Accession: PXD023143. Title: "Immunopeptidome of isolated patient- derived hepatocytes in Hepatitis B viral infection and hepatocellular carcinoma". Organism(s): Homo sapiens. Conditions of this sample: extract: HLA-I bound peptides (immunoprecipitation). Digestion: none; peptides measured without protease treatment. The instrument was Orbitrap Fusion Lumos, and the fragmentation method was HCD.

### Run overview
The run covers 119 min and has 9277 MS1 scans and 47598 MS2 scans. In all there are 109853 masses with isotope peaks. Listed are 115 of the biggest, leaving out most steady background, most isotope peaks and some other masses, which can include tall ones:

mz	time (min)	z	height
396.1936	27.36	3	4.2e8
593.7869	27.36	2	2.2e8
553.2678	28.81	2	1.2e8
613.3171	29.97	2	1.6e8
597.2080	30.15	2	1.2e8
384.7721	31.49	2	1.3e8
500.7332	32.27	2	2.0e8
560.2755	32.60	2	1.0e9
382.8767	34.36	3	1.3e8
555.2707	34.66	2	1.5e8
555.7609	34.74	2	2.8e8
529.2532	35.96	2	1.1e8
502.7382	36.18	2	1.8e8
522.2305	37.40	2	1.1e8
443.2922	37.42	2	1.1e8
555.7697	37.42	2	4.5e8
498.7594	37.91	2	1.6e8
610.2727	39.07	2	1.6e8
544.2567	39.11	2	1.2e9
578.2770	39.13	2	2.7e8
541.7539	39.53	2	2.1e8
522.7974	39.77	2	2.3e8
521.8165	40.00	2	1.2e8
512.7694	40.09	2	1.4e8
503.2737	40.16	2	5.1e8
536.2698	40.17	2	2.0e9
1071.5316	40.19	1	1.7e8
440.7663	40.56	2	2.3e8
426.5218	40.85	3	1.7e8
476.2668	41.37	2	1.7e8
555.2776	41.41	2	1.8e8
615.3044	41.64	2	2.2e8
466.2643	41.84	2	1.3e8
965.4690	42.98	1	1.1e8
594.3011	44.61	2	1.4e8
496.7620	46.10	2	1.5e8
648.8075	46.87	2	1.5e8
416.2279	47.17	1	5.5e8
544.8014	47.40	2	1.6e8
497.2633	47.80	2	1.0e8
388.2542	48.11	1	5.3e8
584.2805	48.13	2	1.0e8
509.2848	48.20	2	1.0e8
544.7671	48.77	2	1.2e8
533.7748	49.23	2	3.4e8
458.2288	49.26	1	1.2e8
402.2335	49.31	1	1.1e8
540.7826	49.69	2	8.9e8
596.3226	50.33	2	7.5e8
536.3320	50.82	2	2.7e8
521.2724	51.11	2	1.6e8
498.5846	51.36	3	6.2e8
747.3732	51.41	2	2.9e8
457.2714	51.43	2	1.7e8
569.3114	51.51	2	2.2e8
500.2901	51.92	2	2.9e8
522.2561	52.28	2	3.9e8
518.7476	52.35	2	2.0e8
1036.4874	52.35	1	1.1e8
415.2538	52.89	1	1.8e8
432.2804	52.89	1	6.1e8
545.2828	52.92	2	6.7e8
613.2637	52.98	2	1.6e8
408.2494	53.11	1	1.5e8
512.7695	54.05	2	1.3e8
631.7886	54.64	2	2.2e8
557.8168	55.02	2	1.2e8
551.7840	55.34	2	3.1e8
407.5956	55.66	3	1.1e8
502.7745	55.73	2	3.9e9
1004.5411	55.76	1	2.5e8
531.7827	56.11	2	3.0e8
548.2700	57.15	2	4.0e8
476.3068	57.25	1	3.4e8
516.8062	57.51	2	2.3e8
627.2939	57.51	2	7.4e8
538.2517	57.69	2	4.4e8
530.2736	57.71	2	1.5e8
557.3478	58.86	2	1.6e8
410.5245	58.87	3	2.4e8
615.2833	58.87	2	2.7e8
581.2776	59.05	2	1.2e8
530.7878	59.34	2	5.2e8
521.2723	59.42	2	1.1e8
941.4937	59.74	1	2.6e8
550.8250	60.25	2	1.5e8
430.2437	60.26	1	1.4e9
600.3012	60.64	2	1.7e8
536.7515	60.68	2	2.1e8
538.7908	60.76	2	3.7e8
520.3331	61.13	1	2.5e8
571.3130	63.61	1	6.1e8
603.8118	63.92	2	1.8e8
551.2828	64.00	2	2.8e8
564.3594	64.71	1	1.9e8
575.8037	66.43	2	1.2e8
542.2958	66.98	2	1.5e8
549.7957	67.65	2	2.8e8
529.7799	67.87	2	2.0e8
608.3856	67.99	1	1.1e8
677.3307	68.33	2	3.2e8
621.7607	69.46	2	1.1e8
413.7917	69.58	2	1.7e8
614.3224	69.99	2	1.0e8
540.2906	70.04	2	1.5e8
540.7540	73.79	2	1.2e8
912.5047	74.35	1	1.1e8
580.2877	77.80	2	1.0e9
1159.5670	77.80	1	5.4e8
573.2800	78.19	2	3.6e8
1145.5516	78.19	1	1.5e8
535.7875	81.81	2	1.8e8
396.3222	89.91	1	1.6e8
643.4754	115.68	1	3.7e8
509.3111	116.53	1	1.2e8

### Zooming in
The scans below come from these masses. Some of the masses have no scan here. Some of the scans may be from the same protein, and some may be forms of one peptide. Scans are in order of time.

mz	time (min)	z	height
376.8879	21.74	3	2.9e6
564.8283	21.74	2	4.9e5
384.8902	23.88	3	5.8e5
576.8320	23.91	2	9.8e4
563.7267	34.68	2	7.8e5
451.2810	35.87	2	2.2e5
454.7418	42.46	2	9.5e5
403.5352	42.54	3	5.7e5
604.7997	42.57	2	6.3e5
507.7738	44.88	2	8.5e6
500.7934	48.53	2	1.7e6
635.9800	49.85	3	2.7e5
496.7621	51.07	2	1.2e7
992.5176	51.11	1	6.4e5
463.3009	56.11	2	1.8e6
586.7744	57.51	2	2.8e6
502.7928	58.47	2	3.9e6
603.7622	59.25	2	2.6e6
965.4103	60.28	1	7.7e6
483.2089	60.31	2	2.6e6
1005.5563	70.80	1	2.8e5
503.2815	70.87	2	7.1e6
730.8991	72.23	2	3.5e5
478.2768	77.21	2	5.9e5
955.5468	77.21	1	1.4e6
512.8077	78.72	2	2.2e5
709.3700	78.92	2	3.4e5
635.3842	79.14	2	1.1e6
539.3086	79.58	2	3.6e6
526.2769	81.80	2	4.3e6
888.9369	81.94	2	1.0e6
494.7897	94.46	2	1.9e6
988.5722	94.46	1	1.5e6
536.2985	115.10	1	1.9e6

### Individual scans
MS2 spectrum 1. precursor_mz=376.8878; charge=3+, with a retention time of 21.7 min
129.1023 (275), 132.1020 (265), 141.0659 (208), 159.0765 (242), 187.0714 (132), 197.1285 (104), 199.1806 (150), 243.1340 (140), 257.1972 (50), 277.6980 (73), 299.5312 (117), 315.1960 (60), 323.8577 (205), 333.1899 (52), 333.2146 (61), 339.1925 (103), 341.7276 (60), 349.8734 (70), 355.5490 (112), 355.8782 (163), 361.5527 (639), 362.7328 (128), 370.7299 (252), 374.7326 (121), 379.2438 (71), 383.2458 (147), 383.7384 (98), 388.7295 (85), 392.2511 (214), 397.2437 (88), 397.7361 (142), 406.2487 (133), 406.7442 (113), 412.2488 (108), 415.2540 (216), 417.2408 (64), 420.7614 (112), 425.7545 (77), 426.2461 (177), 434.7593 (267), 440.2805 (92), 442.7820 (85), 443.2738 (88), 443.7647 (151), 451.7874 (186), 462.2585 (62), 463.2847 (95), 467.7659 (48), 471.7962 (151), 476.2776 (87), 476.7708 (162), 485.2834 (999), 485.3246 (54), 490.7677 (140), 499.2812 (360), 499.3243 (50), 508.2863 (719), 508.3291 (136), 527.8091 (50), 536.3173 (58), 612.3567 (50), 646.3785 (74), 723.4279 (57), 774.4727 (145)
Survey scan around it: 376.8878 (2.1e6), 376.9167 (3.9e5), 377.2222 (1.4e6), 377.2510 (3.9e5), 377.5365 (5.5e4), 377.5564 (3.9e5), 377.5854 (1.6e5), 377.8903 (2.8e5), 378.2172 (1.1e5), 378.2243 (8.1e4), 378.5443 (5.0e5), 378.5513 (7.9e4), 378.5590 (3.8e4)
Candidates, best first:
1. GELRRKQEL (99%)
Fragment ions: [(132.1020, "y1"), (159.0765, "a2"), (187.0714, "b2"), (243.1340, "y2-H2O"), (370.7299, "b6²⁺"), (406.2487, "y6-H2O²⁺"), (406.7442, "y6-NH3²⁺"), (415.2540, "y6²⁺"), (425.7545, "b7-H2O²⁺"), (426.2461, "b7-NH3²⁺"), (434.7593, "b7²⁺"), (463.2847, "y7-NH3²⁺"), (471.7962, "y7²⁺"), (490.7677, "b8-NH3²⁺"), (499.2812, "b8²⁺"), (527.8091, "y8-NH3²⁺"), (536.3173, "y8²⁺"), (612.3567, "b5"), (723.4279, "b6-NH3")]

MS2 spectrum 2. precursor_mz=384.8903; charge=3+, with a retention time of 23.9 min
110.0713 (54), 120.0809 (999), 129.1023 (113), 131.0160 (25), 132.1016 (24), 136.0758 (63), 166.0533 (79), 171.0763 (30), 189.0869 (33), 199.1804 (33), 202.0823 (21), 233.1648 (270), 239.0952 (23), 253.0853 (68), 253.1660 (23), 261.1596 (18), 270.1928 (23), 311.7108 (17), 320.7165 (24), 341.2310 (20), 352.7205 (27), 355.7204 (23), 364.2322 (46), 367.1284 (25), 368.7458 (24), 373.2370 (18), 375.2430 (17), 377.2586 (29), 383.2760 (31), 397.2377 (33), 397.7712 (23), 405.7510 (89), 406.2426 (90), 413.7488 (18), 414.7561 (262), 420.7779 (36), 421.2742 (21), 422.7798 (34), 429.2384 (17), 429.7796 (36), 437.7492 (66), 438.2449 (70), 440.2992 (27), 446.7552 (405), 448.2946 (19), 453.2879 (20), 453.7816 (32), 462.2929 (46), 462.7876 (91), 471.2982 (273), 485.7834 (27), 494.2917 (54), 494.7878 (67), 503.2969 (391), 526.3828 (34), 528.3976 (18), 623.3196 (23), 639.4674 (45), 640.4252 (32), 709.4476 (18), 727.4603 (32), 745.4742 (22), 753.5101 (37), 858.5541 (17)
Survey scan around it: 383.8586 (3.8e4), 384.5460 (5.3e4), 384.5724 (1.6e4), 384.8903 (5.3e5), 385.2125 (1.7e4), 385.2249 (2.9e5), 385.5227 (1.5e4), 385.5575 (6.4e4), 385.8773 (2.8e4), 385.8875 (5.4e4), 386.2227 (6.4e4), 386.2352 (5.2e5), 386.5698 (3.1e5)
Candidates, best first:
1. FILRKKNSM(ox) (99%)
Fragment ions: [(120.0809, "F immonium"), (166.0533, "y1"), (189.0869, "y2-CH4SO"), (202.0823, "int NS"), (233.1648, "a2"), (253.0853, "y2"), (261.1596, "b2"), (270.1928, "int LR"), (320.7165, "b5-H2O²⁺"), (367.1284, "y3"), (383.2760, "int ILR"), (414.7561, "y7-CH4SO²⁺"), (437.7492, "y7-H2O²⁺"), (438.2449, "y7-NH3²⁺"), (446.7552, "y7²⁺"), (471.2982, "y8-CH4SO²⁺"), (494.2917, "y8-H2O²⁺"), (494.7878, "y8-NH3²⁺"), (503.2969, "y8²⁺"), (526.3828, "int LRKK"), (623.3196, "y5"), (640.4252, "b5-H2O")]

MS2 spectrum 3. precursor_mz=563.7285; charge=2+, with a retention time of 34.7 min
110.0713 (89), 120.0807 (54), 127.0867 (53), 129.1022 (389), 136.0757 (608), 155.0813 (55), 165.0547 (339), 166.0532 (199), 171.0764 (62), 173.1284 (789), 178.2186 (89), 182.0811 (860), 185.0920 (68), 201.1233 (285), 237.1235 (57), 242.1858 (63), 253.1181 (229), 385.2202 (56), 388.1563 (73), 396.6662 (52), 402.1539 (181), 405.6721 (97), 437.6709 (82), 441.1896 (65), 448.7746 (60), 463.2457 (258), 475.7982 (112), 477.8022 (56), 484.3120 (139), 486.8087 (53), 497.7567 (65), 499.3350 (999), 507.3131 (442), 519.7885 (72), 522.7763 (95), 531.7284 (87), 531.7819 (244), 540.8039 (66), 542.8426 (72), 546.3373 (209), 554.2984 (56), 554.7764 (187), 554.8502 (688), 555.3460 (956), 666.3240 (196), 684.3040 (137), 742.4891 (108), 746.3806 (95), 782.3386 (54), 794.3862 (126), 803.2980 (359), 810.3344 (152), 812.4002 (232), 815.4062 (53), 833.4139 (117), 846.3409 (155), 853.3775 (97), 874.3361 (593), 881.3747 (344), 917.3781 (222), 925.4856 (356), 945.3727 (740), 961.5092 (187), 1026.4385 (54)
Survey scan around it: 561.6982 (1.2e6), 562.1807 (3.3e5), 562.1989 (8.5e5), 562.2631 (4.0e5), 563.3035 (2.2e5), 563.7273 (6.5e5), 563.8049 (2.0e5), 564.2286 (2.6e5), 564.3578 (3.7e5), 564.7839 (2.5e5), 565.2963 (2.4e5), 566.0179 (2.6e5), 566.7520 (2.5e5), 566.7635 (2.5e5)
Candidates, best first:
1. (pyro)-QSDM(ox)GREAAY (90%)
Fragment ions: [(136.0757, "Y immonium"), (171.0764, "a2"), (182.0811, "y1"), (253.1181, "y2"), (402.1539, "b7²⁺"), (437.6709, "b8²⁺"), (531.7284, "p-CH4SO²⁺"), (666.3240, "y6"), (803.2980, "b7"), (810.3344, "b8-CH4SO"), (846.3409, "a8"), (874.3361, "b8"), (881.3747, "b9-CH4SO"), (917.3781, "a9"), (945.3727, "b9")]

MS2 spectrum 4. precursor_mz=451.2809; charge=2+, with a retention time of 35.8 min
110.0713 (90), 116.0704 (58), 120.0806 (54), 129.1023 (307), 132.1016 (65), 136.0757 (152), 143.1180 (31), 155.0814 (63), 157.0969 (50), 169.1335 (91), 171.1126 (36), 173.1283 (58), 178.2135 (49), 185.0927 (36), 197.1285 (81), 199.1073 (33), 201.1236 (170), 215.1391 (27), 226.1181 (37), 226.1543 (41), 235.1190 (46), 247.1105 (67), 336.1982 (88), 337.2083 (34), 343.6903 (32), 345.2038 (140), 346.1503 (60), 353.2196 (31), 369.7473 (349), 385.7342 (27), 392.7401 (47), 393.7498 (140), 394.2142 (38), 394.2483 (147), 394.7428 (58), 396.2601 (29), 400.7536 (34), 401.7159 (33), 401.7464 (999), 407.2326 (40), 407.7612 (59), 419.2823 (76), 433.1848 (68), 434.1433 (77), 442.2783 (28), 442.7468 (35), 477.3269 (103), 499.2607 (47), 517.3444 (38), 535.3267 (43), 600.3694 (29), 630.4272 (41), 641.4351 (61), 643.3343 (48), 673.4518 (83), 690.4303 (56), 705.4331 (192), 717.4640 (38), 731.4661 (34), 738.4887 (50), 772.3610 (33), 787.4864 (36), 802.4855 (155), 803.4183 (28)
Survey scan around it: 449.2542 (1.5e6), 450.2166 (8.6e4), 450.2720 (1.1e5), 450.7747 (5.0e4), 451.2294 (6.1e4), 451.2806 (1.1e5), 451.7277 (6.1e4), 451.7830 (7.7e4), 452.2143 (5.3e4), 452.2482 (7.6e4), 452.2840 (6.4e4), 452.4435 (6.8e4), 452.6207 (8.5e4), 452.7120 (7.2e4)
Candidates, best first:
1. VPGLKKM(ox)L (99%)
Fragment ions: [(132.1016, "y1"), (169.1335, "a2"), (197.1285, "b2"), (215.1391, "y2-CH4SO"), (226.1543, "a3"), (353.2196, "y6²⁺"), (369.7473, "y7-CH4SO²⁺"), (385.7342, "b7²⁺"), (396.2601, "int PGLK"), (401.7464, "y7²⁺"), (407.2326, "y3"), (419.2823, "p-CH4SO²⁺"), (442.2783, "p-H2O²⁺"), (535.3267, "y4"), (641.4351, "y6-CH4SO"), (705.4331, "y6"), (738.4887, "y7-CH4SO"), (802.4855, "y7")]

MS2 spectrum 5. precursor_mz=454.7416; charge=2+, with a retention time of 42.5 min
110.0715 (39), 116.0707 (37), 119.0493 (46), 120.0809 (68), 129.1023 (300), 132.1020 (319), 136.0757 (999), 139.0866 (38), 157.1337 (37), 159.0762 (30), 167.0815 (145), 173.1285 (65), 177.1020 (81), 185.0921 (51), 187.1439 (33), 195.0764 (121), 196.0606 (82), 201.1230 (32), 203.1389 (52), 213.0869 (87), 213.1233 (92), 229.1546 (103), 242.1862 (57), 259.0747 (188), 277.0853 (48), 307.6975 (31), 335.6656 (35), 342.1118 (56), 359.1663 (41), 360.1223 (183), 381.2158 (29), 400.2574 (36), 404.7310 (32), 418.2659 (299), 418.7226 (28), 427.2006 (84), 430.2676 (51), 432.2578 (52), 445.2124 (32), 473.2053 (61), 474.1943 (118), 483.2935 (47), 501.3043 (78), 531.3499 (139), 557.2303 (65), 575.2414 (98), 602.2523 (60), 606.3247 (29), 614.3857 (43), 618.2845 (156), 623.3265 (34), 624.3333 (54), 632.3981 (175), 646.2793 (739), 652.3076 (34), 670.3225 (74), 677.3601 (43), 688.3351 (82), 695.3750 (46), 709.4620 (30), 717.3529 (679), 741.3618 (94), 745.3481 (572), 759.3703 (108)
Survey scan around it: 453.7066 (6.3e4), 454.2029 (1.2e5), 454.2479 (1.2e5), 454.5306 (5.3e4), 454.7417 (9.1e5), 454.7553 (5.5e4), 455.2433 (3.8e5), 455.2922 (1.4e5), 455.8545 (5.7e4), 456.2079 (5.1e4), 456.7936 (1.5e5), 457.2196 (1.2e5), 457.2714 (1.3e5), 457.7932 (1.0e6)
Candidates, best first:
1. EM(ox)TLKSAL (99%)
Fragment ions: [(132.1020, "y1"), (201.1230, "y4-NH3²⁺"), (203.1389, "y2"), (213.0869, "b2-CH4SO"), (259.0747, "b2-H2O"), (277.0853, "b2"), (307.6975, "y6-H2O²⁺"), (360.1223, "b3-H2O"), (381.2158, "y7-H2O²⁺"), (400.2574, "y4-H2O"), (418.2659, "y4"), (430.2676, "int TLKS"), (473.2053, "b4-H2O"), (531.3499, "y5"), (614.3857, "y6-H2O"), (632.3981, "y6"), (688.3351, "b6-H2O"), (759.3703, "b7-H2O")]

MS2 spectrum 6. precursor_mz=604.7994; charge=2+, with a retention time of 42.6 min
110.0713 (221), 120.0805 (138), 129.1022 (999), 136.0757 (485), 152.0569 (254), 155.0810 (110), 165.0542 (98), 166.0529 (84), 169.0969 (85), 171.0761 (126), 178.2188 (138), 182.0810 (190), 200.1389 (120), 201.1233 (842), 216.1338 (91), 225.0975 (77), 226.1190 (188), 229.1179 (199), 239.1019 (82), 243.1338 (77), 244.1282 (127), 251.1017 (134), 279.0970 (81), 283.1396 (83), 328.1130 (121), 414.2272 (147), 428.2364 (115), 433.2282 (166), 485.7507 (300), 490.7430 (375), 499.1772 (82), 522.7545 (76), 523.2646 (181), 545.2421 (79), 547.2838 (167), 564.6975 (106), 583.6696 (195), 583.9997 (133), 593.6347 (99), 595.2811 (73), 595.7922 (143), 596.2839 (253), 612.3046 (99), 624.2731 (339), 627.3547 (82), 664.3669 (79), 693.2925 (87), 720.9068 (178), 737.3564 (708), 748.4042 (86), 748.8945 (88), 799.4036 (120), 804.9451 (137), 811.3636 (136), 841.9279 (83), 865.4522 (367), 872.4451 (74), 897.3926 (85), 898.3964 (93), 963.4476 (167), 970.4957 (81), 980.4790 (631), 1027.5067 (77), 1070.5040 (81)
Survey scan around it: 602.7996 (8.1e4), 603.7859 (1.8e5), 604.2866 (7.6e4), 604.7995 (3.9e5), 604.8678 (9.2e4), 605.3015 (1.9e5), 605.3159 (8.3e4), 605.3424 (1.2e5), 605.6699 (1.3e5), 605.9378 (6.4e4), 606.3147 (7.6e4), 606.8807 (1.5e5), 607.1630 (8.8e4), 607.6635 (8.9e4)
Candidates, best first:
1. DLDKLRNDGY (99%)
Fragment ions: [(136.0757, "Y immonium"), (182.0810, "y1"), (201.1233, "a2"), (216.1338, "int DK-CO"), (229.1179, "b2"), (239.1019, "y2"), (244.1282, "int DK"), (428.2364, "b7²⁺"), (433.2282, "y7²⁺"), (485.7507, "b8²⁺"), (490.7430, "y8²⁺"), (547.2838, "y9²⁺"), (595.7922, "p-H2O²⁺"), (596.2839, "p-NH3²⁺"), (624.2731, "y5"), (737.3564, "y6"), (865.4522, "y7"), (963.4476, "y8-NH3"), (970.4957, "b8"), (980.4790, "y8"), (1027.5067, "b9")]

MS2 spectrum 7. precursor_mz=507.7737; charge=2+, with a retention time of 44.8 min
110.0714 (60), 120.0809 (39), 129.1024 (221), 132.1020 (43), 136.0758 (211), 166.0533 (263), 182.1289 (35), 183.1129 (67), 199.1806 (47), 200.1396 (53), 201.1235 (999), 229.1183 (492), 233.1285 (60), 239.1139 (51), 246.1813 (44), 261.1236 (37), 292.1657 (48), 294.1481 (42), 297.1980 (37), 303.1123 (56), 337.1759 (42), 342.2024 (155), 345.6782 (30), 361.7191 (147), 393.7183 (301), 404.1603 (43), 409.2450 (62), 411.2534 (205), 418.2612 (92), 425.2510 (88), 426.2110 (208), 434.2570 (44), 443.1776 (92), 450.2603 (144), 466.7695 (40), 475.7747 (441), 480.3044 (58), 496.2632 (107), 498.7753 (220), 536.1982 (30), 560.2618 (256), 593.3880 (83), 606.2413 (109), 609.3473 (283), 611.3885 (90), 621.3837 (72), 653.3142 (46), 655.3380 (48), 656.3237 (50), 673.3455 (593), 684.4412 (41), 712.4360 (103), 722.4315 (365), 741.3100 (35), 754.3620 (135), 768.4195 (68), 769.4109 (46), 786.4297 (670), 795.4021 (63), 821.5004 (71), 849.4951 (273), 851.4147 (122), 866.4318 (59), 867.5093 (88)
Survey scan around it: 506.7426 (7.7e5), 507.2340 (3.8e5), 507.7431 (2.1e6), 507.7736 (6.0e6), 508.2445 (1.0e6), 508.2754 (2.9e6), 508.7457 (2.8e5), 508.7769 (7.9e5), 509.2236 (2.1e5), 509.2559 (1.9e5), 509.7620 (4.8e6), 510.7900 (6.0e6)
Candidates, best first:
1. DLLIRTHM(ox) (99%)
Fragment ions: [(110.0714, "H immonium"), (166.0533, "y1"), (201.1235, "a2"), (229.1183, "b2"), (239.1139, "y2-CH4SO"), (303.1123, "y2"), (337.1759, "y5²⁺"), (342.2024, "b3"), (361.7191, "y6-CH4SO²⁺"), (393.7183, "y6²⁺"), (404.1603, "y3"), (418.2612, "y7-CH4SO²⁺"), (425.2510, "b7²⁺"), (450.2603, "y7²⁺"), (475.7747, "p-CH4SO²⁺"), (496.2632, "y4-CH4SO"), (560.2618, "y4"), (609.3473, "y5-CH4SO"), (611.3885, "b5"), (655.3380, "y5-H2O"), (656.3237, "y5-NH3"), (673.3455, "y5"), (684.4412, "a6"), (712.4360, "b6"), (722.4315, "y6-CH4SO"), (768.4195, "y6-H2O"), (786.4297, "y6"), (821.5004, "a7"), (849.4951, "b7")]

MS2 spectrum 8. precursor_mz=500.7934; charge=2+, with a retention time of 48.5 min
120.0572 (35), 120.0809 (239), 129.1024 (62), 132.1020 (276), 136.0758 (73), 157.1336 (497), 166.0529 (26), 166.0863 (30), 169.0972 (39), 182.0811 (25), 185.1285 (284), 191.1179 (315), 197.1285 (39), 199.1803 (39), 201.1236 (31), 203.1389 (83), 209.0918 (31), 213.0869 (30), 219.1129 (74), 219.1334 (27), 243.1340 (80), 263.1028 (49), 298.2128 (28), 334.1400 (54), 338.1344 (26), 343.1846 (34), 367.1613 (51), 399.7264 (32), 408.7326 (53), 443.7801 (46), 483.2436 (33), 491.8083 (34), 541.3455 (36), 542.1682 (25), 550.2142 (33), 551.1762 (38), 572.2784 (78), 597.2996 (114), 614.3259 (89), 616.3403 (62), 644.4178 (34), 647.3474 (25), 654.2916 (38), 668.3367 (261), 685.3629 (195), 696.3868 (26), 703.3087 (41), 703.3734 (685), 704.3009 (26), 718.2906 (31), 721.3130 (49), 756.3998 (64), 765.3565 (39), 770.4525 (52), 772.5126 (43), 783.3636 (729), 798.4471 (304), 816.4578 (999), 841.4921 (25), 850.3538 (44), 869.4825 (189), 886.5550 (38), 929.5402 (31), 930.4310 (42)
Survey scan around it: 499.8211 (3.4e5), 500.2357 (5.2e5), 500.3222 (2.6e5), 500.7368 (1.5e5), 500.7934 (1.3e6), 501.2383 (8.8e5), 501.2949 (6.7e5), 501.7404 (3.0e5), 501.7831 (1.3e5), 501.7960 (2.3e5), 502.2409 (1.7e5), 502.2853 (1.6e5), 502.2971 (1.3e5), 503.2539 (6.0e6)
Candidates, best first:
1. ALISRQEAL (99%)
Fragment ions: [(132.1020, "y1"), (157.1336, "a2"), (185.1285, "b2"), (201.1236, "int IS"), (203.1389, "y2"), (298.2128, "b3"), (343.1846, "y6-H2O²⁺"), (399.7264, "b7²⁺"), (408.7326, "y7²⁺"), (541.3455, "b5"), (616.3403, "y5"), (685.3629, "y6-H2O"), (703.3734, "y6"), (770.4525, "a7"), (798.4471, "b7"), (816.4578, "y7"), (841.4921, "a8"), (869.4825, "b8"), (929.5402, "y8")]

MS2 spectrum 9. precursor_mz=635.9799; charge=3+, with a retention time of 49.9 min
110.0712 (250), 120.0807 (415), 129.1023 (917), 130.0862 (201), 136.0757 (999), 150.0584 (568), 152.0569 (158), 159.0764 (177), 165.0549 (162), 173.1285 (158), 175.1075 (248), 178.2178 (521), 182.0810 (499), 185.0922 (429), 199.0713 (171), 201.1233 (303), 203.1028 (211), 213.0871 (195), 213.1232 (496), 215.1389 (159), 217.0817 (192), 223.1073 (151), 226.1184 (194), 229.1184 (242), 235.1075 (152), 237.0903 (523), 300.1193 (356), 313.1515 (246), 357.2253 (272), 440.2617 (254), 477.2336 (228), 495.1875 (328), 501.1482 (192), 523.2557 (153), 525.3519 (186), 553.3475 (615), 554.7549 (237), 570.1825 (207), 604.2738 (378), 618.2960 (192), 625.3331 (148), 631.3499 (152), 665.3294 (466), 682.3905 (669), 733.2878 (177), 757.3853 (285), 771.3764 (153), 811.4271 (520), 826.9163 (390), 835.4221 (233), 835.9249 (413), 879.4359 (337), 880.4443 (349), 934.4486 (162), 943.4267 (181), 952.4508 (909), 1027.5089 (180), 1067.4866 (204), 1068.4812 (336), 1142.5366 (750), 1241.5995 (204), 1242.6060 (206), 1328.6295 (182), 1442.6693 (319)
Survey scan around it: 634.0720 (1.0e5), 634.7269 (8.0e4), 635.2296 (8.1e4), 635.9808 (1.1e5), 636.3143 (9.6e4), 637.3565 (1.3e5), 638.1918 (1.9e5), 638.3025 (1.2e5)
Candidates, best first:
1. RISPVEESEDVSNKVSM (99%)
Fragment ions: [(150.0584, "y1"), (237.0903, "y2"), (357.2253, "b3"), (525.3519, "a5"), (553.3475, "b5"), (665.3294, "y6"), (682.3905, "b6"), (811.4271, "b7"), (826.9163, "b15-NH3²⁺"), (835.4221, "b15²⁺"), (835.9249, "b15²⁺ isotope"), (879.4359, "y8"), (880.4443, "b8-H2O"), (1027.5089, "b9"), (1142.5366, "b10"), (1241.5995, "b11"), (1242.6060, "b11 isotope"), (1328.6295, "b12"), (1442.6693, "b13")]

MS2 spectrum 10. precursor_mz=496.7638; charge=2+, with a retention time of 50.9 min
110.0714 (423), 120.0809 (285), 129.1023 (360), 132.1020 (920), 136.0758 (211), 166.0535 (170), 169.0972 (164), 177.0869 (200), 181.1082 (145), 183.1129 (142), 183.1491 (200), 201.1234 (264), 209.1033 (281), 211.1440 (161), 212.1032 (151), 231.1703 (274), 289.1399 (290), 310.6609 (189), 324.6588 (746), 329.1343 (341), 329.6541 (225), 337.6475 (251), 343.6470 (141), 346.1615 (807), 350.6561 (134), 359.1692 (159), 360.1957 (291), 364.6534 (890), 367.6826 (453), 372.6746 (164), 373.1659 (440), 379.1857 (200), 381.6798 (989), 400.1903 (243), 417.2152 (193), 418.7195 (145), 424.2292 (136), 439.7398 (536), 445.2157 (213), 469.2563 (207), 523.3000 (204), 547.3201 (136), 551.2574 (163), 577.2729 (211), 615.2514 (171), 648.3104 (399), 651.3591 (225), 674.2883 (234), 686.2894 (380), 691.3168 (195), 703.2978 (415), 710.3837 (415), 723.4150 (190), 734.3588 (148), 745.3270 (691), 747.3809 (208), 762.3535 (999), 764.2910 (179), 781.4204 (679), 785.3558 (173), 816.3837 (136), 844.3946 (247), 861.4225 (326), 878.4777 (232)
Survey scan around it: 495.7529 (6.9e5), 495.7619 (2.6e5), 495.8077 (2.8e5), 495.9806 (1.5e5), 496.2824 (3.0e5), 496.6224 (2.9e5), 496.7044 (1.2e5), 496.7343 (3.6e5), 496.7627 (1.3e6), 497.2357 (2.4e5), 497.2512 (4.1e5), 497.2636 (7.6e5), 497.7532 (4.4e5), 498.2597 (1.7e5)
Candidates, best first:
1. NPDLHNAVL (98%)
Fragment ions: [(110.0714, "H immonium"), (132.1020, "y1"), (212.1032, "b2"), (231.1703, "y2"), (289.1399, "b5²⁺"), (337.6475, "b6-NH3²⁺"), (346.1615, "b6²⁺"), (372.6746, "b7-H2O²⁺"), (373.1659, "b7-NH3²⁺"), (381.6798, "b7²⁺"), (439.7398, "y8²⁺"), (577.2729, "b5"), (648.3104, "int PDLHNA"), (674.2883, "b6-NH3"), (691.3168, "b6"), (734.3588, "a7"), (745.3270, "b7-NH3"), (762.3535, "b7"), (781.4204, "y7"), (844.3946, "b8-NH3"), (861.4225, "b8"), (878.4777, "y8")]

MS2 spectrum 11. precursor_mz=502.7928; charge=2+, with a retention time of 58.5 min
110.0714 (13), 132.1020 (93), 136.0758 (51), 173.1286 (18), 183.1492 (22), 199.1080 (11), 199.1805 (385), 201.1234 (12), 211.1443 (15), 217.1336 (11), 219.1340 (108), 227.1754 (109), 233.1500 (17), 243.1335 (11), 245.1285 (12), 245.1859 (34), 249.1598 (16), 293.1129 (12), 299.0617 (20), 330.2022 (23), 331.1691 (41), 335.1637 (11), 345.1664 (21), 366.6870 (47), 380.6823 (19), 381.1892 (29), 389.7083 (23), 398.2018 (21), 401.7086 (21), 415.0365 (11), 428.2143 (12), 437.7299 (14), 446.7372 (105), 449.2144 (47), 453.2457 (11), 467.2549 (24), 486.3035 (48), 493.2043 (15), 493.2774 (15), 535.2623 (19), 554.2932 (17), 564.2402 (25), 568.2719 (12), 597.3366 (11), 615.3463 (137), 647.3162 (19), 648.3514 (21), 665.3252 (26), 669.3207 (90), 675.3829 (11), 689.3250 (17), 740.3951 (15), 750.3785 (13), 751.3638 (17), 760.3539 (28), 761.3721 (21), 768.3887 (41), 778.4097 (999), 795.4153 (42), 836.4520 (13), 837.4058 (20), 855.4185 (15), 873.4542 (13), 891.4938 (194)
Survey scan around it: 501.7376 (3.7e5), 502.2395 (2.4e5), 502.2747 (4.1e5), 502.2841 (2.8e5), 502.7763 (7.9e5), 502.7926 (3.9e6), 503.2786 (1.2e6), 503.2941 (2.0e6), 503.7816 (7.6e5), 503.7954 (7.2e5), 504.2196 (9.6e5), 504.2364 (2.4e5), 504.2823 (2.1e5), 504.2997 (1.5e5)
Candidates, best first:
1. LLYERPTL (99%)
Fragment ions: [(132.1020, "y1"), (136.0758, "Y immonium"), (199.1080, "int PT"), (199.1805, "a2"), (227.1754, "b2"), (233.1500, "y2"), (293.1129, "int YE"), (330.2022, "y3"), (389.7083, "y6²⁺"), (449.2144, "int YER"), (486.3035, "y4"), (597.3366, "y5-H2O"), (615.3463, "y5"), (675.3829, "b5"), (778.4097, "y6"), (891.4938, "y7")]
Probable co-eluting peptide: LPFIHHEL [z=2] - b2 211.1443, y3 398.2018, y4 535.2623, y5 648.3514, y6 795.4153

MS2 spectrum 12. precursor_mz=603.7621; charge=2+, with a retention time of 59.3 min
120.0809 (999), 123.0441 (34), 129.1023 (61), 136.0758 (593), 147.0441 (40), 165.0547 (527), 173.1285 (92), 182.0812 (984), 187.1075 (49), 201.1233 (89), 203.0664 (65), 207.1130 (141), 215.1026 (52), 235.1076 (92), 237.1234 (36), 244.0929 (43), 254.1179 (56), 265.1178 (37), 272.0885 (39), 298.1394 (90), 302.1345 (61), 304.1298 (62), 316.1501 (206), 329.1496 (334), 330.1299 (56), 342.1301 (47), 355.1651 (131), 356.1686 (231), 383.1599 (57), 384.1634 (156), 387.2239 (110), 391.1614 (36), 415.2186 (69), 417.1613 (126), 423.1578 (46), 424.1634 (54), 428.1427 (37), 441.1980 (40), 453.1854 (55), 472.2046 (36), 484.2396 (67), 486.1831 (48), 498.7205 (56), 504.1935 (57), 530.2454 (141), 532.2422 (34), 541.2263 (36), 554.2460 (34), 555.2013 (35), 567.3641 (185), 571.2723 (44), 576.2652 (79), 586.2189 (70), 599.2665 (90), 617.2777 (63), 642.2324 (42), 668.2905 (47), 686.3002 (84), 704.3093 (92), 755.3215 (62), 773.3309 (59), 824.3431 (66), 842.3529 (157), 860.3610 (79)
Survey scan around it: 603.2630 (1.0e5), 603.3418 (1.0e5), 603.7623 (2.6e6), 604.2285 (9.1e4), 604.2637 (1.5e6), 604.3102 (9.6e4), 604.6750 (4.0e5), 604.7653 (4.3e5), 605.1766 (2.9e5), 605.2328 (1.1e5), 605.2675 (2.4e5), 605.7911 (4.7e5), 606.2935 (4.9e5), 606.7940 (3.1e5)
Candidates, best first:
1. LSDVDSSSSFY (99%)
Fragment ions: [(120.0809, "F immonium"), (136.0758, "Y immonium"), (173.1285, "a2"), (182.0812, "y1"), (187.1075, "int DV-CO"), (201.1233, "b2"), (203.0664, "int SD"), (207.1130, "int SF-CO"), (215.1026, "int DV"), (235.1076, "int SF"), (298.1394, "b3-H2O"), (302.1345, "int SDV"), (316.1501, "b3"), (329.1496, "y2"), (330.1299, "int DVD"), (387.2239, "a4"), (415.2186, "b4"), (417.1613, "int SDVD"), (530.2454, "b5"), (599.2665, "b6-H2O"), (617.2777, "b6"), (686.3002, "b7-H2O"), (704.3093, "b7"), (773.3309, "b8-H2O"), (860.3610, "b9-H2O")]

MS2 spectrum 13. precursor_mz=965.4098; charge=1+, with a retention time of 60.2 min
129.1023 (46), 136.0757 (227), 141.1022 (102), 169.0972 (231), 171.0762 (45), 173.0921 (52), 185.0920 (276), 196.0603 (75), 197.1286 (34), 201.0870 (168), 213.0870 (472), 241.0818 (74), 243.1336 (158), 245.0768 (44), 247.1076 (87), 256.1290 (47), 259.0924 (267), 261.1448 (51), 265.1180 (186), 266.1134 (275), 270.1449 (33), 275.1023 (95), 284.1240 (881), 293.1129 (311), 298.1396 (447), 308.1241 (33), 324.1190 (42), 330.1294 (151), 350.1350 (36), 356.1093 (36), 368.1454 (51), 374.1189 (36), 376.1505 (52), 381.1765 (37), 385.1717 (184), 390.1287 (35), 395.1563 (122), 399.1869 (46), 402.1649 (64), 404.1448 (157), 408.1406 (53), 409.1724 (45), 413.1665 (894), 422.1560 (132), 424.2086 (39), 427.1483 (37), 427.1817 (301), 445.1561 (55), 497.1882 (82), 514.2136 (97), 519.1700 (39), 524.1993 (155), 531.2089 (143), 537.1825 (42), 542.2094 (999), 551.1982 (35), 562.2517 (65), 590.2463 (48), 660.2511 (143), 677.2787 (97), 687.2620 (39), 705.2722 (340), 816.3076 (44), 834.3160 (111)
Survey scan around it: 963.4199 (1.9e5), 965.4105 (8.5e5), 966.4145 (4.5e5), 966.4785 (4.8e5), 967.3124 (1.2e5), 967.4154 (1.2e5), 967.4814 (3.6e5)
Candidates, best first:
1. DPAEEYEL (99%)
Fragment ions: [(136.0757, "Y immonium"), (141.1022, "int PA-CO"), (169.0972, "int PA"), (173.0921, "int AE-CO"), (185.0920, "a2"), (201.0870, "int AE"), (213.0870, "b2"), (241.0818, "int EE-H2O"), (243.1336, "y2-H2O"), (256.1290, "a3"), (259.0924, "int EE"), (261.1448, "y2"), (265.1180, "int EY-CO"), (275.1023, "int EY-H2O"), (284.1240, "b3"), (293.1129, "int EY"), (298.1396, "int PAE"), (330.1294, "int AEE"), (385.1717, "a4"), (395.1563, "b4-H2O"), (404.1448, "int EEY-H2O"), (413.1665, "b4"), (422.1560, "int EEY"), (424.2086, "y3"), (427.1817, "int PAEE"), (514.2136, "a5"), (524.1993, "b5-H2O"), (542.2094, "b5"), (551.1982, "int EEYE"), (590.2463, "int PAEEY"), (677.2787, "a6"), (687.2620, "b6-H2O"), (705.2722, "b6"), (816.3076, "b7-H2O"), (834.3160, "b7")]

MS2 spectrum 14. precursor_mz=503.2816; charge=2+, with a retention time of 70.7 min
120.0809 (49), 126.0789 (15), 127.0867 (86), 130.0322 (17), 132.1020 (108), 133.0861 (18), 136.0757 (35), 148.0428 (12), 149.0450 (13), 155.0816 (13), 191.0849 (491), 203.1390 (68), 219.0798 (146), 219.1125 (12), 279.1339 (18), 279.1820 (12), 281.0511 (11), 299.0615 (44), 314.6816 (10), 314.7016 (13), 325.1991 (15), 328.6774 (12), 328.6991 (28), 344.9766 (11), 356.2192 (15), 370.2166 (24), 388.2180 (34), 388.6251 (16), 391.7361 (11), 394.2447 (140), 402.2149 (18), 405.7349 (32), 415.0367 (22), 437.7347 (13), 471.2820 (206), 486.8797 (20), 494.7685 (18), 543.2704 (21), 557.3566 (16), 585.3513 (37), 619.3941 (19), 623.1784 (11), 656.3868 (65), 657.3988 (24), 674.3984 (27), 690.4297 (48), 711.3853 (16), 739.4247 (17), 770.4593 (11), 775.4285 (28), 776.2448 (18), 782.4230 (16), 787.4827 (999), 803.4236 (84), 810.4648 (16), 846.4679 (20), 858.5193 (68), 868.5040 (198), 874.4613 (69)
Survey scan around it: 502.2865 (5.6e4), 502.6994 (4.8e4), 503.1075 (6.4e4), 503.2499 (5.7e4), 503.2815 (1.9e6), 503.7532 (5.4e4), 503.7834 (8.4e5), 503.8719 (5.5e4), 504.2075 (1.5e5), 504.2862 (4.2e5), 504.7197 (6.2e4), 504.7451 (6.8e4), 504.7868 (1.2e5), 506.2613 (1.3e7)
Candidates, best first:
1. M(ox)APARLFAL (99%)
Fragment ions: [(120.0809, "F immonium"), (132.1020, "y1"), (155.0816, "b2-CH4SO"), (191.0849, "a2"), (203.1390, "y2"), (219.0798, "b2"), (219.1125, "int FA"), (325.1991, "int PAR"), (328.6774, "b6²⁺"), (394.2447, "y7²⁺"), (402.2149, "b7²⁺"), (437.7347, "b8²⁺"), (471.2820, "p-CH4SO²⁺"), (494.7685, "p-NH3²⁺"), (543.2704, "b5"), (585.3513, "int PARLF"), (619.3941, "y5"), (656.3868, "int PARLFA"), (690.4297, "y6"), (739.4247, "b7-CH4SO"), (770.4593, "y7-NH3"), (775.4285, "a7"), (787.4827, "y7"), (803.4236, "b7"), (810.4648, "b8-CH4SO"), (846.4679, "a8"), (858.5193, "y8"), (874.4613, "b8")]

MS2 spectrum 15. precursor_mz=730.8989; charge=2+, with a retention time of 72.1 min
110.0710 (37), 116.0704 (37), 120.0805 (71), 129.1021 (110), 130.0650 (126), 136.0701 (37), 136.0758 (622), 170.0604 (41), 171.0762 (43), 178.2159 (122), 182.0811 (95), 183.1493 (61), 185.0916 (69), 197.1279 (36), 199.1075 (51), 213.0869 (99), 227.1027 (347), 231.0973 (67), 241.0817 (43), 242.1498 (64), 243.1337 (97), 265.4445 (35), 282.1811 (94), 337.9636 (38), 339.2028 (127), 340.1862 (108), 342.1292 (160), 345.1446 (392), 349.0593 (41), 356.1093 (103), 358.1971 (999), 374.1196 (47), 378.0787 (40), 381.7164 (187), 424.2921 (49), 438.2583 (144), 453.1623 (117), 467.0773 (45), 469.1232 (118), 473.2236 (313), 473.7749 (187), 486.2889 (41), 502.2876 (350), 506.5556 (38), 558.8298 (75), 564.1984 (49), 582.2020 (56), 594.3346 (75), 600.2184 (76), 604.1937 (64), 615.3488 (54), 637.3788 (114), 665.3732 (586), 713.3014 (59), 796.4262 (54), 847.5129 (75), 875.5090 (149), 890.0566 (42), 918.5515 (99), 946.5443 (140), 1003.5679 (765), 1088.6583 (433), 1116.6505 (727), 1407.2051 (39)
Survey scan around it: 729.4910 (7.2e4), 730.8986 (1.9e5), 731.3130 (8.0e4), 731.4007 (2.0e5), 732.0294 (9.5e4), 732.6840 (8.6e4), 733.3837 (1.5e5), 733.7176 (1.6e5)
Candidates, best first:
1. RTAPPAAPLAGLYY (99%)
Fragment ions: [(136.0758, "Y immonium"), (182.0811, "y1"), (242.1498, "int LAG"), (282.1811, "int APL"), (339.2028, "int PLAG"), (345.1446, "y2"), (381.7164, "b8²⁺"), (438.2583, "b9²⁺"), (473.7749, "b10²⁺"), (502.2876, "b11²⁺"), (558.8298, "b12²⁺"), (594.3346, "b6"), (615.3488, "int PLAGLY"), (637.3788, "a7"), (665.3732, "b7"), (796.4262, "y7"), (847.5129, "a9"), (875.5090, "b9"), (918.5515, "a10"), (946.5443, "b10"), (1003.5679, "b11"), (1088.6583, "a12"), (1116.6505, "b12")]

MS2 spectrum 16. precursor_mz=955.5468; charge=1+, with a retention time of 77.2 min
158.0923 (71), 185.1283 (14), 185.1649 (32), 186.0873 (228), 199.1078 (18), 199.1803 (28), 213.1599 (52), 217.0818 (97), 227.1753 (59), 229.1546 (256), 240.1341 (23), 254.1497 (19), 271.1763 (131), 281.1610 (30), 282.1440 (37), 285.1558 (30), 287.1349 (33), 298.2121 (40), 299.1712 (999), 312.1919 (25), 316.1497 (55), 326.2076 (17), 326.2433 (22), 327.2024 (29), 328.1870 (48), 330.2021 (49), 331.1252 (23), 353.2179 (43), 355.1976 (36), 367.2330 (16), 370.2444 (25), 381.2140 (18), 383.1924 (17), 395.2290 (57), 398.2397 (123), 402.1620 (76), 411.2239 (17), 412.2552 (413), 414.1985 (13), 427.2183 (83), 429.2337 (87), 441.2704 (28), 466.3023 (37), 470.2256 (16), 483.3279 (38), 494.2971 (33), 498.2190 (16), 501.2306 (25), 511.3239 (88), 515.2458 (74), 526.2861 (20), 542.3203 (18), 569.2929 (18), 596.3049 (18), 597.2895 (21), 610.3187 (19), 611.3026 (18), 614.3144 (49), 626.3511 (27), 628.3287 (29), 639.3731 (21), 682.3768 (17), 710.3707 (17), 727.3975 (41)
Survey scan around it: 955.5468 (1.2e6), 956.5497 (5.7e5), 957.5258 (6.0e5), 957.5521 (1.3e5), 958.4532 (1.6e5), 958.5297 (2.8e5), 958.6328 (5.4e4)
Candidates, best first:
1. NAILVDTPL (99%)
Fragment ions: [(158.0923, "a2"), (185.1283, "int AI"), (185.1649, "int LV-CO"), (186.0873, "b2"), (199.1078, "int TP"), (199.1803, "int IL-CO"), (213.1599, "int LV"), (217.0818, "int DT"), (227.1753, "int IL"), (229.1546, "y2"), (271.1763, "a3"), (298.2121, "int AIL"), (299.1712, "b3"), (312.1919, "y3-H2O"), (316.1497, "int VDT"), (326.2433, "int ILV"), (328.1870, "int LVD"), (330.2021, "y3"), (395.2290, "b4-NH3"), (412.2552, "b4"), (427.2183, "y4-H2O"), (429.2337, "int LVDT"), (441.2704, "int ILVD"), (483.3279, "a5"), (494.2971, "b5-NH3"), (511.3239, "b5"), (526.2861, "y5-H2O"), (626.3511, "b6"), (639.3731, "y6-H2O"), (710.3707, "b7-NH3"), (727.3975, "b7")]

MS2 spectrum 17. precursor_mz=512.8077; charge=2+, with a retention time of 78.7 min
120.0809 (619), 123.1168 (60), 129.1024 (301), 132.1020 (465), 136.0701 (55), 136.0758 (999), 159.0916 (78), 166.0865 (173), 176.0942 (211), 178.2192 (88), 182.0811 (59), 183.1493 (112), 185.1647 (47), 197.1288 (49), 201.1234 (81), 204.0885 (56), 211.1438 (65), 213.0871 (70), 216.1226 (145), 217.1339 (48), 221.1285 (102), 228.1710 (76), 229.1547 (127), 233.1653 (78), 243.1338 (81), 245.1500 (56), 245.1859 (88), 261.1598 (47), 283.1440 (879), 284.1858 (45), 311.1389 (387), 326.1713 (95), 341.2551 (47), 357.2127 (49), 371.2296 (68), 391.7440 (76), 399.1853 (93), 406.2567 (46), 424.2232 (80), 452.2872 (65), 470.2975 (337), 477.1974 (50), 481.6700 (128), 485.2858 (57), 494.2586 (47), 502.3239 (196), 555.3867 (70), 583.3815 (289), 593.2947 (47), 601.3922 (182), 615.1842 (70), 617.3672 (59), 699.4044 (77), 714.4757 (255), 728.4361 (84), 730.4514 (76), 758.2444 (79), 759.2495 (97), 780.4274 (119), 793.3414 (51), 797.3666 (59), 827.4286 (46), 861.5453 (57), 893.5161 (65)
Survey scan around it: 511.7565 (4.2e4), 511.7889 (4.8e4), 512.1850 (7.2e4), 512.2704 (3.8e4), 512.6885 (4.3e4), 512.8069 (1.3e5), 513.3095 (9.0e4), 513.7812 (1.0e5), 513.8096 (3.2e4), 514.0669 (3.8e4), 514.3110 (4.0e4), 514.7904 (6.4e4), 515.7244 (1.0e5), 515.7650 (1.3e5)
Candidates, best first:
1. YFIVKEIL (99%)
Fragment ions: [(120.0809, "F immonium"), (132.1020, "y1"), (136.0758, "Y immonium"), (228.1710, "int VK"), (233.1653, "int FI-CO"), (243.1338, "int EI"), (245.1859, "y2"), (261.1598, "int FI"), (283.1440, "a2"), (311.1389, "b2"), (341.2551, "int IVK"), (357.2127, "int VKE"), (371.2296, "int KEI"), (424.2232, "b3"), (470.2975, "int IVKE"), (502.3239, "y4"), (583.3815, "y5-H2O"), (601.3922, "y5"), (714.4757, "y6"), (780.4274, "b6"), (861.5453, "y7"), (893.5161, "b7")]

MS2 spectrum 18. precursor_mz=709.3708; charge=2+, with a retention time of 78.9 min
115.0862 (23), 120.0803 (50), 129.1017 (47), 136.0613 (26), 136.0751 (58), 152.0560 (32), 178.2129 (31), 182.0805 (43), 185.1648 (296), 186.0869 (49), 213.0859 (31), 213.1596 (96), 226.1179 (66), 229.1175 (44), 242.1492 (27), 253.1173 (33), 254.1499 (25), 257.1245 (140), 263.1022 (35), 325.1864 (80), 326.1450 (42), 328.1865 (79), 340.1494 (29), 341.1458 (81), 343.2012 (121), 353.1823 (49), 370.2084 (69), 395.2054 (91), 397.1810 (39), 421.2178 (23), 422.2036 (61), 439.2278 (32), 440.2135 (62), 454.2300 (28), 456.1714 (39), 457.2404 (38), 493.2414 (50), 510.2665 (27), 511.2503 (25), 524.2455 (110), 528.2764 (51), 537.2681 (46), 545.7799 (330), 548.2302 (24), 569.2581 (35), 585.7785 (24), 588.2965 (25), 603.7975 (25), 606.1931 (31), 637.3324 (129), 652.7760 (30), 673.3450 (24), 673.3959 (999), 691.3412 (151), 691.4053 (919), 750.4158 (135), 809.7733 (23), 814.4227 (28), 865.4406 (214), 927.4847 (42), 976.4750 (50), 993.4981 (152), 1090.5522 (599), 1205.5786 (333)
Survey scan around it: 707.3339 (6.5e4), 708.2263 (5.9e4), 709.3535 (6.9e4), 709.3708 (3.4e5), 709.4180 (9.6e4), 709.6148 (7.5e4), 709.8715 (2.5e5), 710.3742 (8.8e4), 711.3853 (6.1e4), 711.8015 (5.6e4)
Candidates, best first:
1. VIDPQDLLEGRY (99%)
Fragment ions: [(136.0751, "Y immonium"), (182.0805, "y1"), (185.1648, "a2"), (213.0859, "int DP"), (213.1596, "b2"), (226.1179, "int PQ"), (229.1175, "int ID"), (328.1865, "b3"), (341.1458, "int DPQ"), (395.2054, "y3"), (454.2300, "int IDPQ"), (456.1714, "int DPQD"), (524.2455, "y4"), (537.2681, "y9-NH3²⁺"), (545.7799, "y9²⁺"), (637.3324, "y5"), (750.4158, "y6"), (865.4406, "y7"), (976.4750, "y8-NH3"), (993.4981, "y8"), (1090.5522, "y9"), (1205.5786, "y10")]

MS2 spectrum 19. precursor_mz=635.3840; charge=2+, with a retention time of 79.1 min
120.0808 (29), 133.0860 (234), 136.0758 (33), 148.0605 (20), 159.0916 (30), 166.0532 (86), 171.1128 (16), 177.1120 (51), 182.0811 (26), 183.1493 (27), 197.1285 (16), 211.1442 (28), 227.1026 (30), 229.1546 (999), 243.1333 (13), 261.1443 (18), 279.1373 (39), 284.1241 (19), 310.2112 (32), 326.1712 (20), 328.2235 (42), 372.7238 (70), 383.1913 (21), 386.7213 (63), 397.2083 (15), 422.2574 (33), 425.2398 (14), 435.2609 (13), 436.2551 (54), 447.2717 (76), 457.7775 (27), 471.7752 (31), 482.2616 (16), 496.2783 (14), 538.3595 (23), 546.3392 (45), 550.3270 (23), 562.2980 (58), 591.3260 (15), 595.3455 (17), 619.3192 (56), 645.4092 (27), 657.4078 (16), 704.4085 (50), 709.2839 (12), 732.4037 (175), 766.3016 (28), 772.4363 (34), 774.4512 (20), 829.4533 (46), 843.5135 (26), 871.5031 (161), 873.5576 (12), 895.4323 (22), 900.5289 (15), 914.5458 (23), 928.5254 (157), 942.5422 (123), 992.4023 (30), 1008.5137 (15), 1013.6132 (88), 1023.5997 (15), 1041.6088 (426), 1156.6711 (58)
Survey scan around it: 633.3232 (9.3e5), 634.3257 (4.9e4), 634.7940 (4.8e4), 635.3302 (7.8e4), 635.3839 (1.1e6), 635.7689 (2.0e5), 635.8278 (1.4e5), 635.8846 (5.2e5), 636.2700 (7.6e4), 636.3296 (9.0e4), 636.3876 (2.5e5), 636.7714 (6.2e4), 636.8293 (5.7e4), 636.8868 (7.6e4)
Candidates, best first:
1. IGPEVVHPLVPL (99%)
Fragment ions: [(171.1128, "b2"), (197.1285, "int VP"), (211.1442, "y2-H2O"), (227.1026, "int PE"), (229.1546, "y2"), (284.1241, "int GPE"), (310.2112, "y3-H2O"), (326.1712, "int PEV"), (328.2235, "y3"), (383.1913, "int GPEV"), (397.2083, "b4"), (425.2398, "int PEVV"), (447.2717, "int VHPL"), (471.7752, "b9²⁺"), (496.2783, "b5"), (538.3595, "y5"), (550.3270, "y10²⁺"), (562.2980, "int PEVVH"), (595.3455, "b6"), (704.4085, "a7"), (732.4037, "b7"), (829.4533, "b8"), (873.5576, "y8"), (914.5458, "a9"), (942.5422, "b9"), (1013.6132, "a10"), (1023.5997, "b10-H2O"), (1041.6088, "b10"), (1156.6711, "y11")]

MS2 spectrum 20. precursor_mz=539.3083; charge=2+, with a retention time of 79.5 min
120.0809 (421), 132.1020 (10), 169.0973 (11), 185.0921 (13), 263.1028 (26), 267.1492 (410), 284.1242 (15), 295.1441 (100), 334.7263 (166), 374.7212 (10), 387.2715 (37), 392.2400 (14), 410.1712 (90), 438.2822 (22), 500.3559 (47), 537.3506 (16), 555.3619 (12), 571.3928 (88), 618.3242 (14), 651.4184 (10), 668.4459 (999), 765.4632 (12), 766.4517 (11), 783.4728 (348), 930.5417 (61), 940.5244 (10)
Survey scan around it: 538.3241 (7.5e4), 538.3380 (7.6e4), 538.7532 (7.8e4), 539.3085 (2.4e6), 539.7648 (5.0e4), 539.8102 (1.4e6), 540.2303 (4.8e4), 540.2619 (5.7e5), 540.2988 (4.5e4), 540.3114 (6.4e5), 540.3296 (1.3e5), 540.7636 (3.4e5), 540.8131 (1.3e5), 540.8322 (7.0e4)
Candidates, best first:
1. FFDPAIRVL (99%)
Fragment ions: [(120.0809, "F immonium"), (132.1020, "y1"), (169.0973, "int PA"), (263.1028, "int FD"), (267.1492, "a2"), (284.1242, "int DPA"), (295.1441, "b2"), (334.7263, "y6²⁺"), (387.2715, "y3"), (392.2400, "y7²⁺"), (410.1712, "b3"), (438.2822, "int PAIR"), (500.3559, "y4"), (537.3506, "int PAIRV"), (571.3928, "y5"), (651.4184, "y6-NH3"), (668.4459, "y6"), (765.4632, "y7-H2O"), (766.4517, "y7-NH3"), (783.4728, "y7"), (930.5417, "y8")]

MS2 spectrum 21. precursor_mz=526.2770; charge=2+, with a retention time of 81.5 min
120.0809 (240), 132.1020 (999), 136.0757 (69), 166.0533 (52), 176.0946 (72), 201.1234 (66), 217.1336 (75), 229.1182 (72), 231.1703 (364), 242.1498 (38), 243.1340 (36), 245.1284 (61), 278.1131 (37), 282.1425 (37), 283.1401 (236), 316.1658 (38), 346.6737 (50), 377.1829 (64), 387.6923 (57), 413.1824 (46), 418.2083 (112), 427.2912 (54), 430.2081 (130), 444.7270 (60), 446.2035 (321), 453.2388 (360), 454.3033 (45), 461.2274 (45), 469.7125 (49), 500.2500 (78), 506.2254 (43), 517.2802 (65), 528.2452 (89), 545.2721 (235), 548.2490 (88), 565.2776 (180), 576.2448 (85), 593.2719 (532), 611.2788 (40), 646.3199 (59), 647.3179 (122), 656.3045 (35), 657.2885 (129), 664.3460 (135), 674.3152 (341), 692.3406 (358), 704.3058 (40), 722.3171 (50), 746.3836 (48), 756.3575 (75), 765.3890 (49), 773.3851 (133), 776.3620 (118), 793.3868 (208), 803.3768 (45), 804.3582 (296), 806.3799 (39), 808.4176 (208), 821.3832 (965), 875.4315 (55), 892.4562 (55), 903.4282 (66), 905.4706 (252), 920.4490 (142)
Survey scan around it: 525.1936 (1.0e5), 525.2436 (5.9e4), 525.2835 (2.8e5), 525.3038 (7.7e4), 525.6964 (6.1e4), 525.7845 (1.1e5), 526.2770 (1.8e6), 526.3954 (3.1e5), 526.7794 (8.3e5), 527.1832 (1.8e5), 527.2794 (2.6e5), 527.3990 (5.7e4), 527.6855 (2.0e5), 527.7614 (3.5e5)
Candidates, best first:
1. FPANYVEVL (95%)
Fragment ions: [(120.0809, "F immonium"), (132.1020, "y1"), (136.0757, "Y immonium"), (201.1234, "int VE-CO"), (217.1336, "a2"), (229.1182, "int VE"), (231.1703, "y2"), (245.1284, "b2"), (278.1131, "int NY"), (283.1401, "int PAN"), (316.1658, "b3"), (377.1829, "int NYV"), (413.1824, "b4-NH3"), (430.2081, "b4"), (446.2035, "int PANY"), (506.2254, "int NYVE"), (545.2721, "int PANYV"), (565.2776, "a5"), (576.2448, "b5-NH3"), (593.2719, "b5"), (664.3460, "a6"), (674.3152, "int PANYVE"), (692.3406, "b6"), (793.3868, "a7"), (803.3768, "b7-H2O"), (804.3582, "b7-NH3"), (821.3832, "b7"), (892.4562, "a8"), (903.4282, "b8-NH3"), (920.4490, "b8")]

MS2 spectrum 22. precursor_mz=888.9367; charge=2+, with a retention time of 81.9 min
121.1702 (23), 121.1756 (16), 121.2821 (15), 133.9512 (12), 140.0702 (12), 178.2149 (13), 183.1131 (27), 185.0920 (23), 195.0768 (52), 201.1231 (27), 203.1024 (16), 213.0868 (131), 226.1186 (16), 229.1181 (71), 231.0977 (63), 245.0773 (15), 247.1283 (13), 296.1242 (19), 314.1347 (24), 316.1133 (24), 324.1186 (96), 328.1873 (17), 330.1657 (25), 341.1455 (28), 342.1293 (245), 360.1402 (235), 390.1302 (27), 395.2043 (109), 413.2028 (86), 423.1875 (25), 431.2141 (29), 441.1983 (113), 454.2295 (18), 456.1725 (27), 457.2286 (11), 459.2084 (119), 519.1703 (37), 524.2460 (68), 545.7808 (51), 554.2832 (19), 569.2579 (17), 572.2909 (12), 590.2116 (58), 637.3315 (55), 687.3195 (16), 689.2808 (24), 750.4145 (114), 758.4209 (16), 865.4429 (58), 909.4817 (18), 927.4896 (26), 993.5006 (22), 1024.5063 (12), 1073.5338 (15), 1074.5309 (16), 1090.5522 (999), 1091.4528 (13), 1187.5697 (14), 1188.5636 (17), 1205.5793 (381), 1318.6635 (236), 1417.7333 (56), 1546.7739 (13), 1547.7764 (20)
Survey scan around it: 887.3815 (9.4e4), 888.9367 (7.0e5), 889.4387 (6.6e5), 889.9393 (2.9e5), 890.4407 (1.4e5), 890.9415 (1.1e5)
Against scan 18, this peptide measures about 359.13 Da heavier. Recurring here: scan 18's y4, y5, y6, y7, y8, y9, y9²⁺ and y10. Shifted by that mass: scan 18's b2 to 572.2909 (b5 here), b3 to 687.3195 (b6 here).
Candidates, best first:
1. ETEVIDPQDLLEGRY (99%)
Fragment ions: [(201.1231, "int EV-CO"), (203.1024, "a2"), (213.0868, "b2-H2O"), (226.1186, "int PQ"), (229.1181, "int EV"), (231.0977, "b2"), (328.1873, "int VID"), (330.1657, "int TEV"), (341.1455, "int DPQ"), (342.1293, "b3-H2O"), (360.1402, "b3"), (395.2043, "y3"), (431.2141, "a4"), (441.1983, "b4-H2O"), (454.2295, "int IDPQ"), (456.1725, "int DPQD"), (457.2286, "int EVID"), (459.2084, "b4"), (524.2460, "y4"), (545.7808, "y9²⁺"), (554.2832, "b5-H2O"), (572.2909, "b5"), (637.3315, "y5"), (687.3195, "b6"), (750.4145, "y6"), (865.4429, "y7"), (993.5006, "y8"), (1073.5338, "y9-NH3"), (1074.5309, "y9-NH3 isotope"), (1090.5522, "y9"), (1187.5697, "y10-H2O"), (1188.5636, "y10-NH3"), (1205.5793, "y10"), (1318.6635, "y11"), (1417.7333, "y12"), (1546.7739, "y13"), (1547.7764, "y13 isotope")]

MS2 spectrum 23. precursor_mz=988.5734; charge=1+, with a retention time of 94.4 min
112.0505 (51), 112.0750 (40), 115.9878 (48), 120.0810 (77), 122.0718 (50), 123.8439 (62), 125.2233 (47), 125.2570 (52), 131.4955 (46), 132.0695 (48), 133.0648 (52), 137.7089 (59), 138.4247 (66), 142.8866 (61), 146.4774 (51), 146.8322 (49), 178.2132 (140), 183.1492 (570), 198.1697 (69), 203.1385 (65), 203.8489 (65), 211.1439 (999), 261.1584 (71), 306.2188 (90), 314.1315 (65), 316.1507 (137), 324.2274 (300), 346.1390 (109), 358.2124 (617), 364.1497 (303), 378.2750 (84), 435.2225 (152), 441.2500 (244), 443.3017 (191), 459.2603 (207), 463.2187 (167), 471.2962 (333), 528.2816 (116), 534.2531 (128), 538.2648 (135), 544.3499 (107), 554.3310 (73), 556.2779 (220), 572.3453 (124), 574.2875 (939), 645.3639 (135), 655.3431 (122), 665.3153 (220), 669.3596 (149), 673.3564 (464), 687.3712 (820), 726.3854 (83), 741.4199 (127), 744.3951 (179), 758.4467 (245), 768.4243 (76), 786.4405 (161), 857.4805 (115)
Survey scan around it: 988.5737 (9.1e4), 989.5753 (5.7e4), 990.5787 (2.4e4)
Candidates, best first:
1. IPIFTDVAL (99%)
Fragment ions: [(120.0810, "F immonium"), (183.1492, "a2"), (203.1385, "y2"), (211.1439, "b2"), (316.1507, "int TDV"), (324.2274, "b3"), (346.1390, "int FTD-H2O"), (358.2124, "int PIF"), (364.1497, "int FTD"), (443.3017, "a4"), (459.2603, "int PIFT"), (463.2187, "int FTDV"), (471.2962, "b4"), (544.3499, "a5"), (554.3310, "b5-H2O"), (572.3453, "b5"), (574.2875, "int PIFTD"), (669.3596, "b6-H2O"), (673.3564, "int PIFTDV"), (687.3712, "b6"), (758.4467, "a7"), (768.4243, "b7-H2O"), (786.4405, "b7"), (857.4805, "b8")]

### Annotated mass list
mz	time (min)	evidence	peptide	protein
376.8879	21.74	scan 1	GELRRKQEL	TRIM21
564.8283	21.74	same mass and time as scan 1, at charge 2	GELRRKQEL	TRIM21
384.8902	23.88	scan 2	FILRKKNSM(ox)	RGL1
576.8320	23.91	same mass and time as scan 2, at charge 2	FILRKKNSM(ox)	RGL1
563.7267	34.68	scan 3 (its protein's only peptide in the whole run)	(pyro)-QSDM(ox)GREAAY	TMEM160 (rests on one peptide)
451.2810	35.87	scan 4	VPGLKKM(ox)L	TRIM21
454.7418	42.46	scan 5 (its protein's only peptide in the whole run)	EM(ox)TLKSAL	PSMA4 (rests on one peptide)
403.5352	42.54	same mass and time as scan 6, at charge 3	DLDKLRNDGY	GSTA1 (or a close relative)
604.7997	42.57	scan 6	DLDKLRNDGY	GSTA1 (or a close relative)
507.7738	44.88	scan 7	DLLIRTHM(ox)	SEPTIN9
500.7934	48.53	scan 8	ALISRQEAL	BTD
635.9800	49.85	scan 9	RISPVEESEDVSNKVSM	SDC4
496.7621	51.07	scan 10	NPDLHNAVL	SOX18
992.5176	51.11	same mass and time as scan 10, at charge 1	NPDLHNAVL	SOX18
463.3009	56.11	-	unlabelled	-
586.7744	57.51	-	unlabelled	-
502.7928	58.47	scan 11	LLYERPTL	BTD
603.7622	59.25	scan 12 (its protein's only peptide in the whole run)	LSDVDSSSSFY	WDR72 (rests on one peptide)
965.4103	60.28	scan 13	DPAEEYEL	RGL1
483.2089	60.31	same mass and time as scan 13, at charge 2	DPAEEYEL	RGL1
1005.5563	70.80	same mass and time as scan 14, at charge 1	M(ox)APARLFAL	SDC4
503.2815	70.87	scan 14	M(ox)APARLFAL	SDC4
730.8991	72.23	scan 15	RTAPPAAPLAGLYY	SOX18
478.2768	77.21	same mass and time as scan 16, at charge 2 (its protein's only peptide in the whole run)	NAILVDTPL	ATP6V0D1 (rests on one peptide)
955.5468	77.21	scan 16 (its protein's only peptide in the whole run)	NAILVDTPL	ATP6V0D1 (rests on one peptide)
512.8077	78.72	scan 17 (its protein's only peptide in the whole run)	YFIVKEIL	FARP2 (rests on one peptide)
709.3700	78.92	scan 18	VIDPQDLLEGRY	SDC4
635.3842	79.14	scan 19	IGPEVVHPLVPL	SDC4
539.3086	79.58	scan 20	FFDPAIRVL	BTD
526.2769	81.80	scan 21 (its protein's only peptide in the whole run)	FPANYVEVL	SORBS3 (rests on one peptide)
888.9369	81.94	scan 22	ETEVIDPQDLLEGRY	SDC4
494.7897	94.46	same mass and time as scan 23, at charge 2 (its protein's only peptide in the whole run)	IPIFTDVAL	GTF3C4 (rests on one peptide)
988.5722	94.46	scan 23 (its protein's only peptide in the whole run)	IPIFTDVAL	GTF3C4 (rests on one peptide)
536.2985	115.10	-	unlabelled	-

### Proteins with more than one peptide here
- Scans 1 and 4: 2 peptides of E3 ubiquitin-protein ligase TRIM21 (TRIM21, P19474). These scans cover residues 144-152 and 275-282 of its 475 residues.
- Scans 2 and 13: 2 peptides of Ral guanine nucleotide dissociation stimulator-like 1 (RGL1, Q9NZL6). These scans cover residues 691-698 and 728-736 of its 768 residues.
- Scans 8, 11 and 20: 3 peptides of Biotinidase (BTD, P43251). These scans cover residues 75-83, 250-258 and 426-433 of its 543 residues.
- Scans 9, 14, 18, 19 and 22: 5 peptides of Syndecan-4 (SDC4, P31431). These scans cover residues 1-9, 23-37, 74-85 and 115-131 of its 198 residues.
- Scans 10 and 15: 2 peptides of Transcription factor SOX-18 (SOX18, P35713). These scans cover residues 107-115 and 271-284 of its 384 residues.